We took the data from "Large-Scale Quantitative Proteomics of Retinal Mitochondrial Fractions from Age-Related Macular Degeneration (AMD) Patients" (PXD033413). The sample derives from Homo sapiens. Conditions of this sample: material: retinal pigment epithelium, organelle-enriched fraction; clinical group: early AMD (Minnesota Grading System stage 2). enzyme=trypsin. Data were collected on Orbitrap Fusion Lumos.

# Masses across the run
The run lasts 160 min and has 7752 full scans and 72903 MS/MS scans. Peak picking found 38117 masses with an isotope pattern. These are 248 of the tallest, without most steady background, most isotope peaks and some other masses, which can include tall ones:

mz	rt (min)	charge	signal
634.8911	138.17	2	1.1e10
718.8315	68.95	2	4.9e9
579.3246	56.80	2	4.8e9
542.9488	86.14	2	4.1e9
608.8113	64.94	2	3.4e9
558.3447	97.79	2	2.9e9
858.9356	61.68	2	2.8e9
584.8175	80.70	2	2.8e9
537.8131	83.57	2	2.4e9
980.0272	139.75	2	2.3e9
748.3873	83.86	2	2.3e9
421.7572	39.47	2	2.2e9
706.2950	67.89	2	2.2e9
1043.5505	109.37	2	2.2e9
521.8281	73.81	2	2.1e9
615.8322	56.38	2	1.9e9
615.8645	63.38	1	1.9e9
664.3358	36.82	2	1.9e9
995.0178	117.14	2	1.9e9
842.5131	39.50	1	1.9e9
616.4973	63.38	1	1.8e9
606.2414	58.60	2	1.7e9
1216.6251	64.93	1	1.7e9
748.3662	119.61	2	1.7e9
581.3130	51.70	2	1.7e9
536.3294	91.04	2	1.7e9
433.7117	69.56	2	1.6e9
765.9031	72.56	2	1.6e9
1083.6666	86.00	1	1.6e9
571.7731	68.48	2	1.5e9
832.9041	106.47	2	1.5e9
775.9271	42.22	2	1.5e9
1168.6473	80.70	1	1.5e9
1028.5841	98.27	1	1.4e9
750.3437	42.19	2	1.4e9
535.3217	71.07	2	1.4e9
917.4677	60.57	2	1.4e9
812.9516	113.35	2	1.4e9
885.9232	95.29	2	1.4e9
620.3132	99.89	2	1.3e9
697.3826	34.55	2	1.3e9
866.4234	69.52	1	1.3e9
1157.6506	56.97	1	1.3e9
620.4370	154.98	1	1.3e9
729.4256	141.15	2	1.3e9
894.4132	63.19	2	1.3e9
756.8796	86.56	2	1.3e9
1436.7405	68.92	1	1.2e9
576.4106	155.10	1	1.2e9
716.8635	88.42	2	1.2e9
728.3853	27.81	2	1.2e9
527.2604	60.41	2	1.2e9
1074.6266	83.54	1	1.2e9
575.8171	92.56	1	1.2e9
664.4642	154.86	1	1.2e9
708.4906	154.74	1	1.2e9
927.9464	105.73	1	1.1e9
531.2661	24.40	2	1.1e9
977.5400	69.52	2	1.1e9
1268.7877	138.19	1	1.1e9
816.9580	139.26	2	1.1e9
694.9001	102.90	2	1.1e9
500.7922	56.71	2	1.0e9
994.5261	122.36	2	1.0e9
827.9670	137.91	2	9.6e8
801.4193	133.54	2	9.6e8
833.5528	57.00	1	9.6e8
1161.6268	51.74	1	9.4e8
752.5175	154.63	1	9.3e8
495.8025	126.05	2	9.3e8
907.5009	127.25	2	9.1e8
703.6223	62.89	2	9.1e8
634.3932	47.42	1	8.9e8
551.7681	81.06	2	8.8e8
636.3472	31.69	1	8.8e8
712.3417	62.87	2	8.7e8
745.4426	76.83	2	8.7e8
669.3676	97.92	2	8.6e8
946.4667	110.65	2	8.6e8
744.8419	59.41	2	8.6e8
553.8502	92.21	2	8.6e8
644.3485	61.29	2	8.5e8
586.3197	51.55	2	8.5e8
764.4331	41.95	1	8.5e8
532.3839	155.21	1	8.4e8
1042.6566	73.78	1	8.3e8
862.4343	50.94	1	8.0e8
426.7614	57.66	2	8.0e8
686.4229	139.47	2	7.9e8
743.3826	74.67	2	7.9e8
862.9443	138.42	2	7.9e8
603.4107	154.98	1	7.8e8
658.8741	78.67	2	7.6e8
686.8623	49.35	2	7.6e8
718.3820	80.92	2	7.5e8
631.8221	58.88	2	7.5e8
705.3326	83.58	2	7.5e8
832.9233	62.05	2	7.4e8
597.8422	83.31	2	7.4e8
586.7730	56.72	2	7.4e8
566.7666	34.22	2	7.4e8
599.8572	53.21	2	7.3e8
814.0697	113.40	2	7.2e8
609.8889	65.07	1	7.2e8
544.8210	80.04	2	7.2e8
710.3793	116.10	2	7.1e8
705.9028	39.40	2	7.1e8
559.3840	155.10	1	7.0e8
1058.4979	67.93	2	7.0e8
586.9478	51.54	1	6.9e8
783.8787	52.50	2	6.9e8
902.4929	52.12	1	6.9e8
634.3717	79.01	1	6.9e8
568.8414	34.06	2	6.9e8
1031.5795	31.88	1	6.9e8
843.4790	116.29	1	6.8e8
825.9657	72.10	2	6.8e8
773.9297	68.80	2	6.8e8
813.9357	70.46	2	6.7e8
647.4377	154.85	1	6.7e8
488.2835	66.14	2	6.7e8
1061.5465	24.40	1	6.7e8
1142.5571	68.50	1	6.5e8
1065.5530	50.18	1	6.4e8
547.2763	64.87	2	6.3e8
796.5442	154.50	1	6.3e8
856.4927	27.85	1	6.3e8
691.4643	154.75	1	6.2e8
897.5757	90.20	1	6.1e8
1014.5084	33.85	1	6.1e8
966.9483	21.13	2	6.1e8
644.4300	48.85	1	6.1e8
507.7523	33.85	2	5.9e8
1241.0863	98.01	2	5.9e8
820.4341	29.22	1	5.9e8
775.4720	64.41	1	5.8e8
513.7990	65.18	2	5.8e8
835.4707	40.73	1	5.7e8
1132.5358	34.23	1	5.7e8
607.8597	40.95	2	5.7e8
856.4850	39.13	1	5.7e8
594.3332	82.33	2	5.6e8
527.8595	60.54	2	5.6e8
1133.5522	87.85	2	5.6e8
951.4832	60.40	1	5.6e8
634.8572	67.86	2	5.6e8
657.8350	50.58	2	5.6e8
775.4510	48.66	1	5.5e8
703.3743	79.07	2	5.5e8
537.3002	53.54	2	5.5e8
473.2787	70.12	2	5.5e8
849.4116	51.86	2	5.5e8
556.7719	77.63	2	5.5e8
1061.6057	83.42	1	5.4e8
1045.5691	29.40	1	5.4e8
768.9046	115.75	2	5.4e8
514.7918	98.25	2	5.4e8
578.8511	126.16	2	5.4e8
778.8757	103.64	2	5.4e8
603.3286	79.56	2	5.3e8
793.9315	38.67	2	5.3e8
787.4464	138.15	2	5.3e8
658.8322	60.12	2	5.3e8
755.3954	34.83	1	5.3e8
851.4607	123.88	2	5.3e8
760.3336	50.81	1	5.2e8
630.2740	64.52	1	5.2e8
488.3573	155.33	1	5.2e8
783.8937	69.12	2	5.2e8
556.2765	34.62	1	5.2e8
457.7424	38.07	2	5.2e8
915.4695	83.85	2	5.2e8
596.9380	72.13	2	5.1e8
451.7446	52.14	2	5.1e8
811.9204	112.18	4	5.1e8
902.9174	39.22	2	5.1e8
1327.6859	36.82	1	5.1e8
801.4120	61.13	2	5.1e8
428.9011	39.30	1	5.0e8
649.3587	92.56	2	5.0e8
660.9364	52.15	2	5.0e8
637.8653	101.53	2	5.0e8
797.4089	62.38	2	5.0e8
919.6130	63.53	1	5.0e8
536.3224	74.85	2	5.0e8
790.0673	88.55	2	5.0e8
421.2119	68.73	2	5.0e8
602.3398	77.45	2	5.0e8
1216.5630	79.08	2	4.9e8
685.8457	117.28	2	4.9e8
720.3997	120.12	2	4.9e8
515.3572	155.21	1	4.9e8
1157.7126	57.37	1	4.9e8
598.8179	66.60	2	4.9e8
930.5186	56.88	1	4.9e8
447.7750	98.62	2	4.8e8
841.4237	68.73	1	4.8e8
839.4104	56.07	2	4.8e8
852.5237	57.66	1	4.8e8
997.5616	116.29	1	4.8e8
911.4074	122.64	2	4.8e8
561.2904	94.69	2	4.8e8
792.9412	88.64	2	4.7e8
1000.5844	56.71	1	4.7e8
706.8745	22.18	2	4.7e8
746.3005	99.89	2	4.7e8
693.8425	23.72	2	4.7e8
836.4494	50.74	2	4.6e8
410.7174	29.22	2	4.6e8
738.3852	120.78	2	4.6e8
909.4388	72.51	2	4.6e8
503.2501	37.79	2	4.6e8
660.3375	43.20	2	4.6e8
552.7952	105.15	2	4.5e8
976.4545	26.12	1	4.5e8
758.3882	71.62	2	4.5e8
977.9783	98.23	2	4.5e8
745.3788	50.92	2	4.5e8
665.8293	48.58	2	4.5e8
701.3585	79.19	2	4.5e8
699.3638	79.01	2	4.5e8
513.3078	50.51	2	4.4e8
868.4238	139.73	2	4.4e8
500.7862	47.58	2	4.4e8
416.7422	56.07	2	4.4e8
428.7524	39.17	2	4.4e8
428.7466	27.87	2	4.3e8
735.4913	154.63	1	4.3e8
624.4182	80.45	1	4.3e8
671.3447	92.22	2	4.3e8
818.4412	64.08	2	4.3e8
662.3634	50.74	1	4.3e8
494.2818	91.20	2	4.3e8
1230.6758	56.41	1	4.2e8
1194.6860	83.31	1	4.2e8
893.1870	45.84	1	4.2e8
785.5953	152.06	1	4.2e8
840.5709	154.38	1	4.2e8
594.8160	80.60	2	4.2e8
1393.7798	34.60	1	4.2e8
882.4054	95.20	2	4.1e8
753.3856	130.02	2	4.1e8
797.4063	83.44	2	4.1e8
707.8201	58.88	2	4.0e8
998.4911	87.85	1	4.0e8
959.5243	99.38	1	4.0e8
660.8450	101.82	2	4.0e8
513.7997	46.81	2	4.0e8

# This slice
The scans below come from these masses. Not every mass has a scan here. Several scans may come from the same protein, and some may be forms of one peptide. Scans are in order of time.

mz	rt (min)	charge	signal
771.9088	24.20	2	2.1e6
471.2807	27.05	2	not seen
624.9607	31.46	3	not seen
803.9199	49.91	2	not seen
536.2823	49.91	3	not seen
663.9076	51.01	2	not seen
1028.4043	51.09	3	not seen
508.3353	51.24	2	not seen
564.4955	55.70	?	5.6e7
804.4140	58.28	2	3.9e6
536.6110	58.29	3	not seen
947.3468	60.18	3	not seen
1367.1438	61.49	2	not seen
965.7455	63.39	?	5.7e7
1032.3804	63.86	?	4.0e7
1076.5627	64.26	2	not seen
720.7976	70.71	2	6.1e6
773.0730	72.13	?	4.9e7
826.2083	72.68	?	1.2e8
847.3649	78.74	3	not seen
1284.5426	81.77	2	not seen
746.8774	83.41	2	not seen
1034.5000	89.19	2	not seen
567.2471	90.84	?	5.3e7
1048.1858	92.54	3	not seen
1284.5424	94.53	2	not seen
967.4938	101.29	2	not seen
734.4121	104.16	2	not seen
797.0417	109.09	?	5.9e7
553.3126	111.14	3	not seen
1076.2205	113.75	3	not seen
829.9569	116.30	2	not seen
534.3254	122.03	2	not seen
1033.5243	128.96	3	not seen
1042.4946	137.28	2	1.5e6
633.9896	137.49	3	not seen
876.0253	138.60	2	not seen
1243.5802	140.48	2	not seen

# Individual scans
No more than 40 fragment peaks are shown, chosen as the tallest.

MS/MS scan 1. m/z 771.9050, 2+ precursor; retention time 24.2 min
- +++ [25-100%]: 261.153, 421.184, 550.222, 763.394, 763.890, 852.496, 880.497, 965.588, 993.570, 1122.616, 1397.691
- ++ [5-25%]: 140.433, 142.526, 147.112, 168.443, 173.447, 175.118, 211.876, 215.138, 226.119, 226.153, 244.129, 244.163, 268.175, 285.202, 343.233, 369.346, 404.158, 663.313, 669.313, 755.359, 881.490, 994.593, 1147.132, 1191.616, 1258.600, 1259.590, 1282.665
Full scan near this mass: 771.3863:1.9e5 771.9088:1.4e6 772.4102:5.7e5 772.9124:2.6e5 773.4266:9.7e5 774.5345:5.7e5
Match: RKPQEQLLEC(+57.02)NK (99%)
From: Solute carrier family 2, facilitated glucose transporter member 12 (SLC2A12, Q8TD20)
Annotated peaks:
1122.616  b9
421.184  y3
993.570  b8
261.153  y2
763.890  precursor-NH3^2+ M+1
763.394  precursor-NH3^2+
965.588  a8
550.222  y4
852.496  a7
880.497  b7
285.202  b2
147.112  y1
268.175  b2-NH3
663.313  y5
244.129  y2-NH3
1258.600  y10
1282.665  b10
404.158  y3-NH3
226.153  internal KP
226.119  internal PQ

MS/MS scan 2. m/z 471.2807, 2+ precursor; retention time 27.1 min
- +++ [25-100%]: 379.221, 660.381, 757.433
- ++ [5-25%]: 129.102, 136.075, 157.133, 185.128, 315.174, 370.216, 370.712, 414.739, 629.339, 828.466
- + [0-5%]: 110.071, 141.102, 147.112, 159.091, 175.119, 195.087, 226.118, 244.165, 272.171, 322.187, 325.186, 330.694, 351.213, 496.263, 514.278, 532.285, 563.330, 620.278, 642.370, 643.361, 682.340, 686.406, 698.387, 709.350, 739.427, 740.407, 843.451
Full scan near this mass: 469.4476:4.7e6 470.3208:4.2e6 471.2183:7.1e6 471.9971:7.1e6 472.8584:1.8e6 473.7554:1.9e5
Match: LAPPRYPK (99%)
From: Chloride intracellular channel protein 6 (CLIC6, Q96NY7)
Annotated peaks:
379.221  y6^2+
757.433  y6
660.381  y5
157.133  a2
185.128  b2
414.739  y7^2+
129.102  y1-H2O
136.075  Imm-Y
828.466  y7
330.694  y5^2+
514.278  internal PPRY
643.361  y5-NH3
563.330  y4
740.407  y6-NH3
244.165  y2
147.112  y1
351.213  internal PPR

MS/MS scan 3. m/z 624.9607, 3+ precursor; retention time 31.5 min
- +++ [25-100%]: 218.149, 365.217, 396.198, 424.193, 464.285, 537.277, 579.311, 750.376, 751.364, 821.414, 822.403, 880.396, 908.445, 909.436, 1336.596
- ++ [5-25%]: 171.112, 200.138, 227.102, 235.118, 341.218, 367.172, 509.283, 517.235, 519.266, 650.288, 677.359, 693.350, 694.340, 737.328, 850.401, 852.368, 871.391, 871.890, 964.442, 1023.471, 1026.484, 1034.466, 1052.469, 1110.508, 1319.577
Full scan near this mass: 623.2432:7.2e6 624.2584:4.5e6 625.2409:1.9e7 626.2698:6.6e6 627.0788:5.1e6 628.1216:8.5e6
Match: LGTQHPESN(+0.98)SAGNDVFAK (60%); LGTQHPESNSAGN(+0.98)DVFAK (35%)
From: Chloride intracellular channel protein 6 (CLIC6, Q96NY7)
Annotated peaks for the leading candidate:
365.217  y3
1336.596  y13
750.376  y7
880.396  y17^2+
218.149  y2
537.277  b5
822.403  a8
908.445  y9
464.285  y4
424.193  internal GTQH
579.311  y5
821.414  y8
171.112  b2
1110.508  y11
367.172  internal TQH
871.890  y17-NH3^2+
737.328  y14^2+
1319.577  y13-NH3
871.391  y17-H2O^2+
1023.471  y10
850.401  b8
509.283  a5
227.102  internal PE
693.350  y6
1052.469  b10
519.266  b5-H2O
235.118  internal HP
200.138  y2-H2O

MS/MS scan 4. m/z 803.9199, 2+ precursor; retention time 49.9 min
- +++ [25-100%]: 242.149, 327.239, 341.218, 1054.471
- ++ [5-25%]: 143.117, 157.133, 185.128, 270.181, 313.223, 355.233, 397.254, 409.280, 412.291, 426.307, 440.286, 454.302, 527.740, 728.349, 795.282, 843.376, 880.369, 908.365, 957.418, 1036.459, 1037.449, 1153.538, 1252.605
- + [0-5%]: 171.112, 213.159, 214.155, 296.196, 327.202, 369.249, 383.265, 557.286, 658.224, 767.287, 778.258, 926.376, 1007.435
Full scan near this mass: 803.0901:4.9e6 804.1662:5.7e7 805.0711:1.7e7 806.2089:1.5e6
Match: LAGIVVPNDGNC(+57.02)HLK (99%)
From: Integrin beta-8 (ITGB8, P26012)
Annotated peaks:
1054.471  y9
242.149  b3
327.239  a4
341.218  internal AGIV
1153.538  y10
355.233  b4
1252.605  y11
728.349  y6
426.307  a5
143.117  internal GI-CO
270.181  internal GIV
454.302  b5
1037.449  y9-NH3
185.128  b2
527.740  y9^2+
409.280  internal IVVP
957.418  y8
843.376  y7
1036.459  y9-H2O
397.254  y3
157.133  a2
557.286  y4
296.196  internal VVP
213.159  internal IV
214.155  a3
369.249  internal GIVV
171.112  internal GI
658.224  internal PNDGNC(+57.02)

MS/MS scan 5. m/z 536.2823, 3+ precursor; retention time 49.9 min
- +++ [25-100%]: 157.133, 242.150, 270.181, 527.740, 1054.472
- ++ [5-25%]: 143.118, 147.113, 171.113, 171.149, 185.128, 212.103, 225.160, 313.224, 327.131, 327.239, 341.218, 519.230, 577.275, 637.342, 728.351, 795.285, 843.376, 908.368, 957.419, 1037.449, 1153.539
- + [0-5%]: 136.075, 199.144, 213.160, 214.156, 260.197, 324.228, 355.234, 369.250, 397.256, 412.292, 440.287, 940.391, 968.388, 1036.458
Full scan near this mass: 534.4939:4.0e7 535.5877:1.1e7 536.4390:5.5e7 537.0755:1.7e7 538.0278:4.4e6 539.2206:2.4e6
The same neutral mass as scan 4, in a different charge state and at about the same time. Shared peaks include that scan's b4, y3, y6, y7, y8, y9, y9^2+ and y10.
Match: LAGIVVPNDGNC(+57.02)HLK (99%)
From: Integrin beta-8 (ITGB8, P26012)
Annotated peaks:
1054.472  y9
527.740  y9^2+
270.181  internal GIV
157.133  a2
242.150  b3
185.128  b2
143.118  internal GI-CO
957.419  y8
728.351  y6
843.376  y7
341.218  internal AGIV
327.239  a4
171.149  internal VV-CO
1153.539  y10
171.113  internal GI
1037.449  y9-NH3
519.230  y9-NH3^2+
577.275  y10^2+
212.103  internal PN
327.131  internal PND
147.113  y1
355.234  b4
199.144  internal VV
1036.458  y9-H2O
260.197  y2
214.156  a3
397.256  y3
369.250  internal GIVV
940.391  y8-NH3
213.160  internal IV

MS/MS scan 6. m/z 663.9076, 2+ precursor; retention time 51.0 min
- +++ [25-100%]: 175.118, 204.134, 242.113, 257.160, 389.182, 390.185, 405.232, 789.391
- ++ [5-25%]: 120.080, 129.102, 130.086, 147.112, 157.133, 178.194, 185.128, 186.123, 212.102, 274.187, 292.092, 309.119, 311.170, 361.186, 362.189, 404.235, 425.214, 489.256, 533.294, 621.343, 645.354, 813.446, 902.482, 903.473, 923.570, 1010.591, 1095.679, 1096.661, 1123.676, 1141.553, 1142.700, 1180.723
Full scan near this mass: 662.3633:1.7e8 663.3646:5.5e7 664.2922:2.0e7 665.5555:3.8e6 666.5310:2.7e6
Match: IASLSRPVVSLGK (90%)
From: Enoyl-CoA hydratase domain-containing protein 3, mitochondrial (ECHDC3, Q96DC8)
Annotated peaks:
204.134  y2
404.235  b8-NH3^2+
157.133  a2
129.102  y1-H2O
185.128  b2
1095.679  a11
1123.676  b11
147.112  y1
923.570  b9
1010.591  b10
1180.723  b12
1142.700  y11
130.086  y1-NH3
186.123  y2-H2O

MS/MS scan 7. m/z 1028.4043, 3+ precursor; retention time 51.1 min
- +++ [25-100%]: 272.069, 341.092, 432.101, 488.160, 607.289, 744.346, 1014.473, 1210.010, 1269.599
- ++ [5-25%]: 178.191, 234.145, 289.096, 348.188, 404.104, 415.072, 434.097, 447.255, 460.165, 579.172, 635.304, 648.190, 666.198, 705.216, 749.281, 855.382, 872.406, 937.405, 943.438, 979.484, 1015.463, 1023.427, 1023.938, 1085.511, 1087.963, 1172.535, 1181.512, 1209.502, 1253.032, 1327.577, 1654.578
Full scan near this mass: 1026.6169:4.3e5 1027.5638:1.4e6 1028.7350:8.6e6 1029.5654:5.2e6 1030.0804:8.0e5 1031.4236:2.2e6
Match: C(+57.02)Q(-17.03)C(+57.02)FSGWEGDRC(+57.02)QC(+57.02)PSAAAQHC(+57.02)VNSK (75%); another sequence or form (25%)
From: Integrin beta-8 (ITGB8, P26012), if the peptide is right
Annotated peaks:
432.101  b3
1269.599  y12
607.289  y5
744.346  y6
1210.010  y21^2+ M+1
272.069  b2
1014.473  y9
289.096  internal C(+57.02)Q
943.438  y8
1253.032  y22^2+
1023.938  y18^2+ M+1
1209.502  y21^2+
1085.511  y10
348.188  y3
666.198  b5
579.172  b4
1023.427  y18^2+
1087.963  y19^2+
705.216  b6-H2O
1172.535  y11
447.255  y4
234.145  y2
855.382  y7-NH3
635.304  y12^2+
415.072  b3-NH3
937.405  y16^2+
872.406  y7
1654.578  b13
648.190  b5-H2O
404.104  a3

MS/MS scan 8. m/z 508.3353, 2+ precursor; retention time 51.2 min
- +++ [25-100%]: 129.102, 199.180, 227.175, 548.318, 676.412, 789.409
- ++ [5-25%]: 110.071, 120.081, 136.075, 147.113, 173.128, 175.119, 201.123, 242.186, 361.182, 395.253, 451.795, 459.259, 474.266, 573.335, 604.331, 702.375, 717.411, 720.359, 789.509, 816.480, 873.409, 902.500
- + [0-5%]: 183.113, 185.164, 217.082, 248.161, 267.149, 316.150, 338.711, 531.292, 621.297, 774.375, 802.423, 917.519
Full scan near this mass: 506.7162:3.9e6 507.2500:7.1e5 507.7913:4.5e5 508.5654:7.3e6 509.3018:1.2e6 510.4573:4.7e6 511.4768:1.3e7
Match: LIIKPYLR (98%)
From: DnaJ homolog subfamily C member 11 (DNAJC11, Q9NVH1)
Annotated peaks:
199.180  a2
548.318  y4
227.175  b2
676.412  y5
175.119  y1
242.186  internal IK
136.075  Imm-Y
395.253  y6^2+
451.795  y7^2+
338.711  y5^2+
531.292  y4-NH3
Another precursor seems to contribute: LISEVIGER, charge 2, m/z 508.29; its peaks: y3 361.182, y4 474.266, y5 573.335, y6 702.375, y7 789.409

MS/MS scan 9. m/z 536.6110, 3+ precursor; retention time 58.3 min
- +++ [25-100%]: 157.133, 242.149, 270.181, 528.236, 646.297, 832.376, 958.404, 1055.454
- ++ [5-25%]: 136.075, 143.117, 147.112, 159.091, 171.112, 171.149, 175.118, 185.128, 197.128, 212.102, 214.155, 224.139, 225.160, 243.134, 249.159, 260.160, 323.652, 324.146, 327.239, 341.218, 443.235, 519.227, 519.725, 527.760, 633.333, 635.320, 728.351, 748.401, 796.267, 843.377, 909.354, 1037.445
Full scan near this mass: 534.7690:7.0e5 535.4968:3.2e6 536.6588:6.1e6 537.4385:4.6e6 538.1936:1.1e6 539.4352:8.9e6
Compared with scan 4, the neutral mass is about 0.99 Da heavier. Recurring here: that scan's b2, b3, y6 and y7. Moved by the same mass, divided by the ion's charge: scan 4's y8 to 958.404, y9 to 1055.454, y9^2+ to 528.236.
Match: LAGIVVPN(+0.98)DGNC(+57.02)HLK (98%)
From: Integrin beta-8 (ITGB8, P26012)
Annotated peaks:
528.236  y9^2+
1055.454  y9
242.149  b3
270.181  internal GIV
157.133  a2
958.404  y8
185.128  b2
341.218  internal AGIV
143.117  internal GI-CO
843.377  y7
214.155  a3
728.351  y6
1037.445  y9-H2O
147.112  y1
171.112  internal GI
224.139  b3-H2O
519.725  y9-H2O^2+ M+1
197.128  internal VP
519.227  y9-H2O^2+

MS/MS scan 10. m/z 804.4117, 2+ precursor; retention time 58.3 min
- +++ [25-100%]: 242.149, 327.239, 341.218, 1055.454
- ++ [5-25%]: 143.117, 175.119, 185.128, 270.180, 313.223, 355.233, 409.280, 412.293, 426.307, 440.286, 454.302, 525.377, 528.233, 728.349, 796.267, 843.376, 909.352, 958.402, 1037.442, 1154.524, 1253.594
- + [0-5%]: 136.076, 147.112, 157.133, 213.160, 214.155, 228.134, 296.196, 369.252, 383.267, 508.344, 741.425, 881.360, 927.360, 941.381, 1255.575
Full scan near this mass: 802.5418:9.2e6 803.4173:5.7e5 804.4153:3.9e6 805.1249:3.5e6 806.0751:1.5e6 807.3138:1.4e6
Same neutral mass as scan 9, in a different charge state and at about the same time. The peaks in common include that scan's b2, b3, y1, y6, y7, y8, y9 and y9^2+.
Match: LAGIVVPN(+0.98)DGNC(+57.02)HLK (99%)
From: Integrin beta-8 (ITGB8, P26012)
Annotated peaks:
1055.454  y9
242.149  b3
327.239  a4
341.218  internal AGIV
958.402  y8
355.233  b4
843.376  y7
454.302  b5
1154.524  y10
728.349  y6
1037.442  y9-H2O
426.307  a5
528.233  y9^2+
1253.594  y11
409.280  internal IVVP
185.128  b2
270.180  internal GIV
214.155  a3
941.381  y8-NH3
213.160  internal IV
147.112  y1
296.196  internal VVP
157.133  a2

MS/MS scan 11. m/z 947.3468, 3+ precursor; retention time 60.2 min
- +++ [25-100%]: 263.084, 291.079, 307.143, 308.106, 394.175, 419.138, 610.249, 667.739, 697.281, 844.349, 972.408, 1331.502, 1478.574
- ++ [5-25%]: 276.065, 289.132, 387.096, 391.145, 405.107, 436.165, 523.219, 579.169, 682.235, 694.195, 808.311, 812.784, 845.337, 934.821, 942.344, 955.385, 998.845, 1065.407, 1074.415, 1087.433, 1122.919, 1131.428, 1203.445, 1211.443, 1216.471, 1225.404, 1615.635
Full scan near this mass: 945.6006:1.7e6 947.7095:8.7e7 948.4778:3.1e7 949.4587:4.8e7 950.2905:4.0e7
Match: C(+39.99)FQC(+57.02)DENKC(+57.02)HFDEDQFSSESC(+57.02)K (75%); another sequence or form (25%)
From: Integrin beta-8 (ITGB8, P26012), if the peptide is right
Annotated peaks:
263.084  a2
419.138  b3
394.175  y3
697.281  y6
307.143  y2
291.079  b2
844.349  y7
1331.502  y11
610.249  y5
972.408  y8
1478.574  y12
1225.404  b9
1216.471  y10
1087.433  y9
955.385  y8-NH3
934.821  b14^2+
812.784  b12^2+
523.219  y4
1211.443  y19^2+
405.107  internal C(+57.02)DE
579.169  b4
436.165  internal FQC(+57.02)
808.311  y13^2+
1615.635  y13
289.132  y2-H2O
694.195  b5
998.845  b15^2+
1065.407  y17-NH3^2+
1131.428  y18^2+
276.065  internal C(+57.02)D
387.096  internal C(+57.02)DE-H2O
1122.919  y18-NH3^2+
391.145  a3

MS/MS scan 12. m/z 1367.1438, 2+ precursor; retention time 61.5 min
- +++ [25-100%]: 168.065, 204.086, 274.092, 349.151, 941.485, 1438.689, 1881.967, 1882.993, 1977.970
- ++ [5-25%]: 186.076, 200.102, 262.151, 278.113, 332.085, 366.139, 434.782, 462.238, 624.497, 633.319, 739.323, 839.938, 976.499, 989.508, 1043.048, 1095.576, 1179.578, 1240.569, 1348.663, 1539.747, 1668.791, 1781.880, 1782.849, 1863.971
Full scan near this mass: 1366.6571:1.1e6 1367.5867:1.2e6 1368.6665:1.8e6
Match: NYAIIKPIGFN(+1054.37)ETAK (90%)
From: Integrin beta-8 (ITGB8, P26012)
Annotated peaks:
204.086  HexNAc oxonium
1881.967  Y1
168.065  HexNAc-2H2O oxonium
349.151  b3
941.485  Y1^2+
462.238  b4
366.139  HexHexNAc oxonium
1043.048  Y2^2+
278.113  b2
186.076  HexNAc-H2O oxonium
976.499  y9

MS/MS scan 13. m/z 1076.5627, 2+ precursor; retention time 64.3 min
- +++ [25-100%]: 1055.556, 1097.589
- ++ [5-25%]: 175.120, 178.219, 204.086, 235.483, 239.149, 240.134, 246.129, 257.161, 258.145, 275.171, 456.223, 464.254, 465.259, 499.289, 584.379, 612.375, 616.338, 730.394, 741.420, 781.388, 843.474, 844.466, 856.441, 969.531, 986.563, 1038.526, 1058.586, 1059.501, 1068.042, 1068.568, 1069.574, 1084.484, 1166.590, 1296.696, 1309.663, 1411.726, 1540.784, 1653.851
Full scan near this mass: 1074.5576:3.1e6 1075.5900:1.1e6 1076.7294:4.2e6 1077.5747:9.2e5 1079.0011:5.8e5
Match: KQELIEDLQPDINQNVQK (99%)
From: Protein Hook homolog 1 (HOOK1, Q9UJC3)
Annotated peaks:
1055.556  y9
1097.589  b9
1540.784  y13
1166.590  y10-NH3
1296.696  y11
1038.526  y9-NH3
856.441  b7
612.375  b5
969.531  b8
257.161  b2
499.289  b4
843.474  y7
741.420  b6
239.149  b2-H2O
1411.726  y12
1309.663  b11
258.145  y2-NH3
1068.042  precursor-NH3^2+
240.134  b2-NH3
1653.851  y14
584.379  a5
730.394  y6
275.171  y2
456.223  internal NQNV
616.338  y5

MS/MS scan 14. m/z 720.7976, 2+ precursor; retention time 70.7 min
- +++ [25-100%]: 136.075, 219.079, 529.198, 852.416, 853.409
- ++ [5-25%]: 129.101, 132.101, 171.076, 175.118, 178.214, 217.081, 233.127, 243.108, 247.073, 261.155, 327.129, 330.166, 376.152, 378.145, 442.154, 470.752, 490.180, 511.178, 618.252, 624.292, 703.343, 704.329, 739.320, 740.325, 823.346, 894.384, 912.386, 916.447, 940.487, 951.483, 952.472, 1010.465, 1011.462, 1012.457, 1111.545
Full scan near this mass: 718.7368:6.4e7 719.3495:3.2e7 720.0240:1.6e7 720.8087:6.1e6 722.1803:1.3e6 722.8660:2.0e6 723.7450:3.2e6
Match: GGGPYDAPGGDDSYI (60%); another sequence or form (40%)
From: Cadherin-related family member 5 (CDHR5, Q9HBB8), if the peptide is right
Annotated peaks:
136.075  Imm-Y
529.198  b6-H2O
442.154  internal PGGDD
823.346  y8
327.129  internal PGGD
132.101  y1
618.252  b7
376.152  internal PYD
894.384  y9

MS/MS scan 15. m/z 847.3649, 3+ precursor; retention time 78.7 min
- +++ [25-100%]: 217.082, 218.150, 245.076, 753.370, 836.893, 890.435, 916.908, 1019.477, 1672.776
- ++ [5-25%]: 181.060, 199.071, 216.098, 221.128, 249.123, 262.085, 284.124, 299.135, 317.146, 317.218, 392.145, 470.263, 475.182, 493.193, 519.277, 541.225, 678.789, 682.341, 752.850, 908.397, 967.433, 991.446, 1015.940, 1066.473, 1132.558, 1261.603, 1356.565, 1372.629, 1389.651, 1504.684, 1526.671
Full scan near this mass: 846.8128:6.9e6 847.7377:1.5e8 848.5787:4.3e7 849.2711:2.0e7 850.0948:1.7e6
Match: DEFTNTC(+57.02)PADQEIEHAYSDVAK (99%)
From: Chloride intracellular channel protein 6 (CLIC6, Q96NY7)
Annotated peaks:
836.893  y15^2+
245.076  b2
217.082  a2
1672.776  y15
890.435  y8
1019.477  y9
916.908  y16^2+
753.370  y7
218.150  y2
216.098  internal TN
1132.558  y10
392.145  b3
317.218  y3
1261.603  y11
682.341  y6
249.123  internal FT
541.225  internal PADQE
519.277  y5
1504.684  y13
493.193  b4
284.124  internal PAD
475.182  b4-H2O
908.397  y16-NH3^2+
1389.651  y12
317.146  internal TNT
221.128  internal FT-CO
262.085  internal TC(+57.02)
299.135  internal TNT-H2O
967.433  y17^2+
1372.629  y12-NH3
1066.473  y19-NH3^2+
752.850  y13^2+
1015.940  y18-NH3^2+

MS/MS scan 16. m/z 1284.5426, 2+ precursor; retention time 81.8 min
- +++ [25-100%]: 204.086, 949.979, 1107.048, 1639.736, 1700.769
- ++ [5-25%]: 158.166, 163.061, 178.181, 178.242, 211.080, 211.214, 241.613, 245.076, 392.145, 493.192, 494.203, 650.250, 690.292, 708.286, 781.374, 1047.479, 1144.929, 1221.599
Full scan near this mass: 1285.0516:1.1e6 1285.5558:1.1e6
Match: DEFTNTC(+57.02)PADQEIEHAYS(+27.99)DVAK (35%); another sequence or form (65%)
From: Chloride intracellular channel protein 6 (CLIC6, Q96NY7), if the peptide is right
Annotated peaks:
1700.769  y15
245.076  b2
708.286  b6
392.145  b3
1047.479  y9
781.374  y7
493.192  b4

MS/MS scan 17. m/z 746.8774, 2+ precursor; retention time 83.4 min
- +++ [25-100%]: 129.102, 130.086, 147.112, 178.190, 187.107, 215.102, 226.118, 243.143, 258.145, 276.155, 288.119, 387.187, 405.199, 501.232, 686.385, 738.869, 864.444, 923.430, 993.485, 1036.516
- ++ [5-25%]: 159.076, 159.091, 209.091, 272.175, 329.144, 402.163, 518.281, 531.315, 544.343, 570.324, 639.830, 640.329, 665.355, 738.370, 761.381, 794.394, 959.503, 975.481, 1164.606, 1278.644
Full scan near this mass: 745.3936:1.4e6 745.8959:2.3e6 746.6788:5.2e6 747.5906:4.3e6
Match: DVNKIEEFLEEK (99%)
From: Chloride intracellular channel protein 6 (CLIC6, Q96NY7)
Annotated peaks:
1036.516  y8
187.107  a2
923.430  y7
129.102  y1-H2O
258.145  y2-H2O
243.143  internal NK
147.112  y1
387.187  y3-H2O
276.155  y2
215.102  b2
130.086  y1-NH3
738.869  precursor-NH3^2+ M+1
405.199  y3
794.394  y6
975.481  b8
570.324  b5
640.329  y10^2+ M+1
1164.606  y9
329.144  b3
665.355  y5
639.830  y10^2+
1278.644  y10
518.281  y4
738.370  precursor-NH3^2+

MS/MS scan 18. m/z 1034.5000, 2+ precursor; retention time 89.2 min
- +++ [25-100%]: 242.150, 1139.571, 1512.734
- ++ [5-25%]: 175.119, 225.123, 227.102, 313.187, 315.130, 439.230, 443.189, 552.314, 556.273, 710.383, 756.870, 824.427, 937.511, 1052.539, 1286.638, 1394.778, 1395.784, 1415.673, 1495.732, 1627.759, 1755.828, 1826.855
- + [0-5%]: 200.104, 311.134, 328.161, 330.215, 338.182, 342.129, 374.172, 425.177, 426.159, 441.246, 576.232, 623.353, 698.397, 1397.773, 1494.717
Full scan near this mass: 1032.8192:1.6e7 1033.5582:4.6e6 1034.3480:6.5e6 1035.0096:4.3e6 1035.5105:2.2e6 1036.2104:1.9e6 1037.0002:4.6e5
Match: IQAQDPEFSDLNSAITYR (99%)
From: Cadherin-related family member 5 (CDHR5, Q9HBB8)
Annotated peaks:
1512.734  y13
242.150  b2
1139.571  y10
1286.638  y11
1627.759  y14
937.511  y8
439.230  y3
313.187  b3
1826.855  y16
824.427  y7
1052.539  y9
1415.673  y12
225.123  b2-NH3
556.273  b5
315.130  internal AQD
175.119  y1
710.383  y6
756.870  y13^2+
1755.828  y15
443.189  internal QAQD
227.102  internal PE
1495.732  y13-H2O M+1
552.314  y4
623.353  y5
200.104  internal QA
328.161  internal QAQ
342.129  internal DPE
1494.717  y13-H2O
441.246  b4
338.182  y2
576.232  internal PEFSD
374.172  internal PEF

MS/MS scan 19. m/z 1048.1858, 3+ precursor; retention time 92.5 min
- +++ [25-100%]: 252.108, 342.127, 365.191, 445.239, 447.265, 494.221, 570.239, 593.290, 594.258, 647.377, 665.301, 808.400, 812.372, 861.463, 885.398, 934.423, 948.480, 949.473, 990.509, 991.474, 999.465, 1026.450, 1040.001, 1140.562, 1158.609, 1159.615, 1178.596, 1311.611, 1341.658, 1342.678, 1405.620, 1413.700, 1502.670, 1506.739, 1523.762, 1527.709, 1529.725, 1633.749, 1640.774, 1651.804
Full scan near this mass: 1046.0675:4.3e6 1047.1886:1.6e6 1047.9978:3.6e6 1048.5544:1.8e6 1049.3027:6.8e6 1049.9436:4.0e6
Match: KLDNYLNSPLPDEIDAYSTEDVTVSGRK at M+3 (90%)
From: Chloride intracellular channel protein 6 (CLIC6, Q96NY7)
Annotated peaks:
1159.615  b10 M+1
1158.609  b10
1178.596  y11
647.377  y6
365.191  b6-H2O^2+
570.239  internal PDEID
991.474  y18^2+
990.509  y9
447.265  y4
1341.658  y12
1640.774  y15
1527.709  y14
948.480  b8
861.463  b7
342.127  internal PDE
934.423  y17-NH3^2+

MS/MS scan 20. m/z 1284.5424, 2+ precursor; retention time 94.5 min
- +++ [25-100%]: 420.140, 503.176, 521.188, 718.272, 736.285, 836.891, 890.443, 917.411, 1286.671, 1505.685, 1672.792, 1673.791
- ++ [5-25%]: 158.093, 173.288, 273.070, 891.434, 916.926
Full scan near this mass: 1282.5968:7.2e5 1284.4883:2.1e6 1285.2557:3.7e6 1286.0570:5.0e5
Match: (+27.99)-DEFTNTC(+57.02)PADQEIEHAYSDVAK (40%); another sequence or form (60%)
From: Chloride intracellular channel protein 6 (CLIC6, Q96NY7), if the peptide is right
Annotated peaks:
1672.792  y15
521.188  b4
736.285  b6
420.140  b3
718.272  b6-H2O
503.176  b4-H2O
836.891  y15^2+
890.443  y8
273.070  b2
916.926  y16^2+

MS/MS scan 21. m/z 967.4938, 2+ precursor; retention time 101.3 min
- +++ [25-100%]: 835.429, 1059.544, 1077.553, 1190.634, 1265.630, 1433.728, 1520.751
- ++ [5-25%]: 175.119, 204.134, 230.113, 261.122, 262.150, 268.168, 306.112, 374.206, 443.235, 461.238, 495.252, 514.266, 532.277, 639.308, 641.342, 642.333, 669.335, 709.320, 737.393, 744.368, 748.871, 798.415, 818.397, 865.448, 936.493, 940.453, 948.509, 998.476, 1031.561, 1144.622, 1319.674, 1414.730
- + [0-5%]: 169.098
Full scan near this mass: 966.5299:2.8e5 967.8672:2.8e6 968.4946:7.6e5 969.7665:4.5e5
Match: LATQSNEIT(+27.99)IPVTFESR (90%)
From: Heat shock protein beta-1 (HSPB1, P04792)
Annotated peaks:
835.429  y7
1190.634  y10
1520.751  y13
1077.553  y9
1433.728  y12
1059.544  y9-H2O
1319.674  y11
948.509  y8
262.150  y2
639.308  y5
230.113  internal TQ
175.119  y1
268.168  b3-H2O
818.397  y7-NH3

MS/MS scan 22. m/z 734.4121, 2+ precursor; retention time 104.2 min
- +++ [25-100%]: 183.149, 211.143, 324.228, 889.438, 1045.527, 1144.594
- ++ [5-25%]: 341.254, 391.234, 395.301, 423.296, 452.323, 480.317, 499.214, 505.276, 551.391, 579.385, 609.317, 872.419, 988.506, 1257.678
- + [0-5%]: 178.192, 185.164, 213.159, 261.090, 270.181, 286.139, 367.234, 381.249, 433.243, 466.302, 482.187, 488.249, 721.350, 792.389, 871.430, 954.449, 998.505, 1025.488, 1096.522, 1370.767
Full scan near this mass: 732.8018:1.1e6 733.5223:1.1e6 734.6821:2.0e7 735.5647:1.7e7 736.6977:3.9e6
Match: PLLVGVPASENPFK (99%)
From: Guanine nucleotide-binding protein G(I)/G(S)/G(O) subunit gamma-7 (GNG7, O60262)
Annotated peaks:
889.438  y8
211.143  b2
1045.527  y10
324.228  b3
183.149  a2
1144.594  y11
1257.678  y12
480.317  b5
391.234  y3
505.276  y4
499.214  internal PASEN
452.323  a5
988.506  y9
551.391  a6
395.301  a4
872.419  y8-NH3
423.296  b4
579.385  b6
721.350  y6
185.164  internal LV-CO
270.181  internal LVG
871.430  y8-H2O
1370.767  y13
488.249  y4-NH3
792.389  y7
213.159  internal LV

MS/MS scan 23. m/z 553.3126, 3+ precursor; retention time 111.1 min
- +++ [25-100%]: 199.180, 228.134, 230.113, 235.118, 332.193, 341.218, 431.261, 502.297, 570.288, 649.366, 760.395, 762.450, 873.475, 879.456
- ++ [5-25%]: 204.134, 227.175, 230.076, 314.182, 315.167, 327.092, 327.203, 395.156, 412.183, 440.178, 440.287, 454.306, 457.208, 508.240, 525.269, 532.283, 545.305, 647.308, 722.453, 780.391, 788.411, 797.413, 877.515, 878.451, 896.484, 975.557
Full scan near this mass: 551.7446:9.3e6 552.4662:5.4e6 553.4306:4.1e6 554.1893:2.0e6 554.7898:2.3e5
Match: LIDNNINVIFAVQGK (99%)
From: Integrin beta-8 (ITGB8, P26012)
Annotated peaks:
649.366  y6
199.180  a2
502.297  y5
879.456  b8-NH3
762.450  y7
570.288  b5
332.193  y3
431.261  y4
228.134  internal NI
327.203  internal INV
315.167  y3-NH3
797.413  b7
314.182  y3-H2O
896.484  b8
204.134  y2
440.287  internal INVI
227.175  b2
975.557  y9
230.076  internal DN
780.391  b7-NH3

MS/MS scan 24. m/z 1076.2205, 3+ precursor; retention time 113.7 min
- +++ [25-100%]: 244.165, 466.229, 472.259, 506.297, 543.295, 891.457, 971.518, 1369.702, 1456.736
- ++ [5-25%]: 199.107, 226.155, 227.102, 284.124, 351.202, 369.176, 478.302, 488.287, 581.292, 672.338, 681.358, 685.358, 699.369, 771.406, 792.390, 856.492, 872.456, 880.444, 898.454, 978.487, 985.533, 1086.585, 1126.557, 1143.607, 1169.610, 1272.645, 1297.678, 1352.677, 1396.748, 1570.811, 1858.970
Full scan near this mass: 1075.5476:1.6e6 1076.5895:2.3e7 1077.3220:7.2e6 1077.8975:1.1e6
Match: KYTLPPGVDPTQVSSSLSPEGTLTVEAPMPK (99%)
From: Heat shock protein beta-1 (HSPB1, P04792)
Annotated peaks:
1369.702  y13
506.297  b4
244.165  y2
466.229  internal PPGVD
1456.736  y14
472.259  y4
543.295  y5
971.518  b9
872.456  y8
1143.607  y11
672.338  y6
1352.677  y13-NH3
856.492  b8
985.533  y9
685.358  y13^2+
1297.678  b12
1169.610  b11
771.406  y7
1272.645  y12
478.302  a4
488.287  b4-H2O
1396.748  b13
227.102  internal PE
351.202  internal PPGV
226.155  y2-H2O
1086.585  y10
1570.811  b15
199.107  internal PT
284.124  internal PEG
369.176  internal PGVD

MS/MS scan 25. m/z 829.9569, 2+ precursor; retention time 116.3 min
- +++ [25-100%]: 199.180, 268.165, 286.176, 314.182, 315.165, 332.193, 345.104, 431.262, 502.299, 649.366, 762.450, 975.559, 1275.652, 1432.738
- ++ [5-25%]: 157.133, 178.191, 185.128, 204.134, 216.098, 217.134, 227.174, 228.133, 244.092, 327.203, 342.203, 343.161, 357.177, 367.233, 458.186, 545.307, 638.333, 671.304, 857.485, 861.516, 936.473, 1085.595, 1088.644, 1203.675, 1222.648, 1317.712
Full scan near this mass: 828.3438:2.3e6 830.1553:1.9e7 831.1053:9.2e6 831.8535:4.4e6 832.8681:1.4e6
Compared with scan 23, the neutral mass is about 0.98 Da heavier. Recurring here: scan 23's b2, y2, y3, y4, y5, y6, y7 and y9.
Match: LIDNN(+0.98)INVIFAVQGK (90%); LIDN(+0.98)NINVIFAVQGK (5%)
From: Integrin beta-8 (ITGB8, P26012)
Annotated peaks for the leading candidate:
199.180  a2
649.366  y6
762.450  y7
332.193  y3
975.559  y9
431.262  y4
1432.738  y13
502.299  y5
315.165  y3-NH3
345.104  internal DNN(+0.98)
314.182  y3-H2O
1088.644  y10
204.134  y2
861.516  y8
227.174  b2
1317.712  y12
342.203  b3
458.186  internal IDNN(+0.98)
228.133  internal IN
1203.675  y11
327.203  internal INV
343.161  internal IDN

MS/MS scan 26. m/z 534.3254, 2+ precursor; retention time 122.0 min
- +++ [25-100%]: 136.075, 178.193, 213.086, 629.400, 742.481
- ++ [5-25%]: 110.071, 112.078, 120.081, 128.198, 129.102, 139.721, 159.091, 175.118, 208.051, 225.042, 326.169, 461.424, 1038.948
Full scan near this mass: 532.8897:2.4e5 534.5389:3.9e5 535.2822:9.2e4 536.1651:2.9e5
Match: PDLILEVLR (99%)
From: La-related protein 4 (LARP4, Q71RC2)
Annotated peaks:
213.086  b2
629.400  y5
742.481  y6
175.118  y1
326.169  b3

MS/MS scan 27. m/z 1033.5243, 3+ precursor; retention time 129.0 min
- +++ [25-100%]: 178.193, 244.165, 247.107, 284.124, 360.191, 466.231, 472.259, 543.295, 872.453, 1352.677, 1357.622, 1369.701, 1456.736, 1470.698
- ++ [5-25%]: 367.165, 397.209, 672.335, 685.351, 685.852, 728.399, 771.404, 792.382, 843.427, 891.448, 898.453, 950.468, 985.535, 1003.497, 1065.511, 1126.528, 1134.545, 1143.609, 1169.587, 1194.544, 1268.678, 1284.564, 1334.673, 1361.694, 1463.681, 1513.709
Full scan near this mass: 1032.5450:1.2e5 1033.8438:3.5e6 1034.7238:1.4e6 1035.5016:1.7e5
Compared with scan 24, this peptide measures about 128.09 Da lighter. Recurring here: scan 24's y6, y7, y8, y9, y11, y13, y13^2+ and y14. Shifted by that mass: that scan's b8 to 728.399 (b7 here), b9 to 843.427 (b8 here), b12 to 1169.587 (b11 here).
Match: YTLPPGVDPTQVSSSLSPEGTLTVEAPMPK (90%)
From: Heat shock protein beta-1 (HSPB1, P04792)
Annotated peaks:
1369.701  y13
466.231  internal PPGVD
244.165  y2
1456.736  y14
472.259  y4
872.453  y8
284.124  internal PEG
247.107  b2-H2O
543.295  y5
360.191  b3-H2O
1352.677  y13-NH3
1143.609  y11
672.335  y6
1169.587  b11
685.852  y13^2+ M+1
728.399  b7
771.404  y7
685.351  y13^2+
985.535  y9
397.209  internal VEAP
843.427  b8

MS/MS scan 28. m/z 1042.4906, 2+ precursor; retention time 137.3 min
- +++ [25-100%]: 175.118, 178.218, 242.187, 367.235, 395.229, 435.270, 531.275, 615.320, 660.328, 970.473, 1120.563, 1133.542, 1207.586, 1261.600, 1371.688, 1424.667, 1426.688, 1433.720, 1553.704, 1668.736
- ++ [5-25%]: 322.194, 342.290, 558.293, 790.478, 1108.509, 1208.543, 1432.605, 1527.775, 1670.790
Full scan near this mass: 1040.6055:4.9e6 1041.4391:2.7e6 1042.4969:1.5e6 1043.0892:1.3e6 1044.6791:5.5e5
Match: SSLKDEYQYSFWDLFR (99%)
From: Solute carrier family 2, facilitated glucose transporter member 12 (SLC2A12, Q8TD20)
Annotated peaks:
1668.736  y12
1133.542  y8
1261.600  y9
1424.667  y10
435.270  y3
970.473  y7
175.118  y1
242.187  internal LK
531.275  b5
1553.704  y11
660.328  b6

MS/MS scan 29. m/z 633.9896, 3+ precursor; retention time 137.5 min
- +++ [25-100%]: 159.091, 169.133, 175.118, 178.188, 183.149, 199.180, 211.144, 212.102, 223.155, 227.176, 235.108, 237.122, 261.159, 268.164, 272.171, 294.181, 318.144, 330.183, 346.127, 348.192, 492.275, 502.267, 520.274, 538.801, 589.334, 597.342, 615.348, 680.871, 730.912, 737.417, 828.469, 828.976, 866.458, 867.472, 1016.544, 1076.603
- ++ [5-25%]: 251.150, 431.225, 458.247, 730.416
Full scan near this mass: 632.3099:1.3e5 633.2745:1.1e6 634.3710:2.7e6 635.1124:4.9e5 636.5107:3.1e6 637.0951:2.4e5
Match: TYTDELTPIESAVSVFK (90%)
From: NADH dehydrogenase [ubiquinone] iron-sulfur protein 3, mitochondrial (NDUFS3, O75489)
Annotated peaks:
866.458  y8
737.417  y7
237.122  a2
538.801  y10^2+
1076.603  y10
294.181  y2
589.334  y11^2+

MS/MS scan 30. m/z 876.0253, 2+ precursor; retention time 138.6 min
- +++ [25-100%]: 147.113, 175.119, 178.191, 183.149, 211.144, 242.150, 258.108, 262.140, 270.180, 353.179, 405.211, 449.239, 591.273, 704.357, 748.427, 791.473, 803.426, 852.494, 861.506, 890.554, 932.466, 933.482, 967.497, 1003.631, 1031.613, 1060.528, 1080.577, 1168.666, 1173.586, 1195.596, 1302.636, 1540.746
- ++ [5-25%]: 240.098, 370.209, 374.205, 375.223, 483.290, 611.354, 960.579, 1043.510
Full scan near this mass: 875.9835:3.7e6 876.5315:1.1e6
Match: GVLVTLHAVLPYLLDK (99%)
From: Peroxisome biogenesis factor 10 (PEX10, O60683)
Annotated peaks:
748.427  y6
1168.666  y10
262.140  y2
1031.613  y9
890.554  b9
1003.631  b10
791.473  b8
861.506  y7
270.180  b3
147.113  y1
960.579  y8
374.205  internal LPY
375.223  y3

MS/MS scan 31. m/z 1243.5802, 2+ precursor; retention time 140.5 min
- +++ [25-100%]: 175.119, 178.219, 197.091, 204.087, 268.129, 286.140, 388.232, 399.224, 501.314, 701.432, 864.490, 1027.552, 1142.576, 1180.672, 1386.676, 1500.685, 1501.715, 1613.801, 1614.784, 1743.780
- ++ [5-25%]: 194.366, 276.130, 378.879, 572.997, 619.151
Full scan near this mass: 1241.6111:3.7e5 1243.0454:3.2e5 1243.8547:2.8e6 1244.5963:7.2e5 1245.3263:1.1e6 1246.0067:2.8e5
Match: (+42.01)-ATALSEEELDNEDYYSLLNVR (99%)
From: DnaJ homolog subfamily C member 11 (DNAJC11, Q9NVH1)
Annotated peaks:
286.140  b3
268.129  b3-H2O
399.224  b4
701.432  y6
1027.552  y8
1500.685  y12
388.232  y3
175.119  y1
1142.576  y9
501.314  y4
864.490  y7
1613.801  y13
197.091  b2-H2O

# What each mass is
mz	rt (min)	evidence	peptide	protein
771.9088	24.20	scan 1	RKPQEQLLEC(+57.02)NK	SLC2A12
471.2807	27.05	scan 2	LAPPRYPK	CLIC6
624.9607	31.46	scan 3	LGTQHPESN(+0.98)SAGNDVFAK (site uncertain)	CLIC6
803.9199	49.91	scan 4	LAGIVVPNDGNC(+57.02)HLK	ITGB8
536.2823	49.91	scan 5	LAGIVVPNDGNC(+57.02)HLK	ITGB8
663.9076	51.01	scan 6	IASLSRPVVSLGK	ECHDC3
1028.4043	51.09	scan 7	C(+57.02)Q(-17.03)C(+57.02)FSGWEGDRC(+57.02)QC(+57.02)PSAAAQHC(+57.02)VNSK (uncertain)	ITGB8, if the peptide is right
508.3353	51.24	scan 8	LIIKPYLR	DNAJC11
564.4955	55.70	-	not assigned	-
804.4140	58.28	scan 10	LAGIVVPN(+0.98)DGNC(+57.02)HLK	ITGB8
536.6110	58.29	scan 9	LAGIVVPN(+0.98)DGNC(+57.02)HLK	ITGB8
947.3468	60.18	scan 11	C(+39.99)FQC(+57.02)DENKC(+57.02)HFDEDQFSSESC(+57.02)K (uncertain)	ITGB8, if the peptide is right
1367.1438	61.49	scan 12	NYAIIKPIGFN(+1054.37)ETAK	ITGB8
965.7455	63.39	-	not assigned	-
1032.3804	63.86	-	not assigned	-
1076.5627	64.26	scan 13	KQELIEDLQPDINQNVQK	HOOK1
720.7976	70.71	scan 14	GGGPYDAPGGDDSYI (uncertain)	CDHR5, if the peptide is right
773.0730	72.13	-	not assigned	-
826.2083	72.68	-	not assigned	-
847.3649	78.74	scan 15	DEFTNTC(+57.02)PADQEIEHAYSDVAK	CLIC6
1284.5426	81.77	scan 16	DEFTNTC(+57.02)PADQEIEHAYS(+27.99)DVAK (only a guess)	CLIC6, if the peptide is right
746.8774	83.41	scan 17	DVNKIEEFLEEK	CLIC6
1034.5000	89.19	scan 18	IQAQDPEFSDLNSAITYR	CDHR5
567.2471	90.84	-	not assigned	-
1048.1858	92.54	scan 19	KLDNYLNSPLPDEIDAYSTEDVTVSGRK at M+3	CLIC6
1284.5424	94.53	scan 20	(+27.99)-DEFTNTC(+57.02)PADQEIEHAYSDVAK (only a guess)	CLIC6, if the peptide is right
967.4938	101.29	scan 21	LATQSNEIT(+27.99)IPVTFESR	HSPB1
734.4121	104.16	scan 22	PLLVGVPASENPFK	GNG7
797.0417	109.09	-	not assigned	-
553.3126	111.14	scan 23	LIDNNINVIFAVQGK	ITGB8
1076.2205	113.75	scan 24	KYTLPPGVDPTQVSSSLSPEGTLTVEAPMPK	HSPB1
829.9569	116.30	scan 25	LIDNN(+0.98)INVIFAVQGK (site uncertain)	ITGB8
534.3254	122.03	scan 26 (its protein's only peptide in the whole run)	PDLILEVLR	LARP4 (rests on one peptide)
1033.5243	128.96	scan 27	YTLPPGVDPTQVSSSLSPEGTLTVEAPMPK	HSPB1
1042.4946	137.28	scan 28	SSLKDEYQYSFWDLFR	SLC2A12
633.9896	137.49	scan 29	TYTDELTPIESAVSVFK	NDUFS3
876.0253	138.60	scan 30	GVLVTLHAVLPYLLDK	PEX10
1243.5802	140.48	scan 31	(+42.01)-ATALSEEELDNEDYYSLLNVR	DNAJC11

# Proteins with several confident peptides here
- Scans 1 and 28: 2 peptides of Solute carrier family 2, facilitated glucose transporter member 12 (SLC2A12, Q8TD20). These scans cover residues 255-270 and 592-603 of its 617 residues.
- Scans 2, 3, 15, 17 and 19: 5 peptides of Chloride intracellular channel protein 6 (CLIC6, Q96NY7). These scans cover residues 539-576, 602-629 and 680-701 of its 704 residues. Scans 16 and 20 may belong here too.
- Scans 4, 5, 9, 10, 12, 23 and 25: 3 peptides of Integrin beta-8 (ITGB8, P26012). These scans cover residues 296-310, 332-346 and 446-460 of its 769 residues. Scans 7 and 11 may belong here too.
- Scans 8 and 31: 2 peptides of DnaJ homolog subfamily C member 11 (DNAJC11, Q9NVH1). These scans cover residues 2-22 and 406-413 of its 559 residues.
- Scans 21, 24 and 27: 3 peptides of Heat shock protein beta-1 (HSPB1, P04792). These scans cover residues 141-188 of its 205 residues.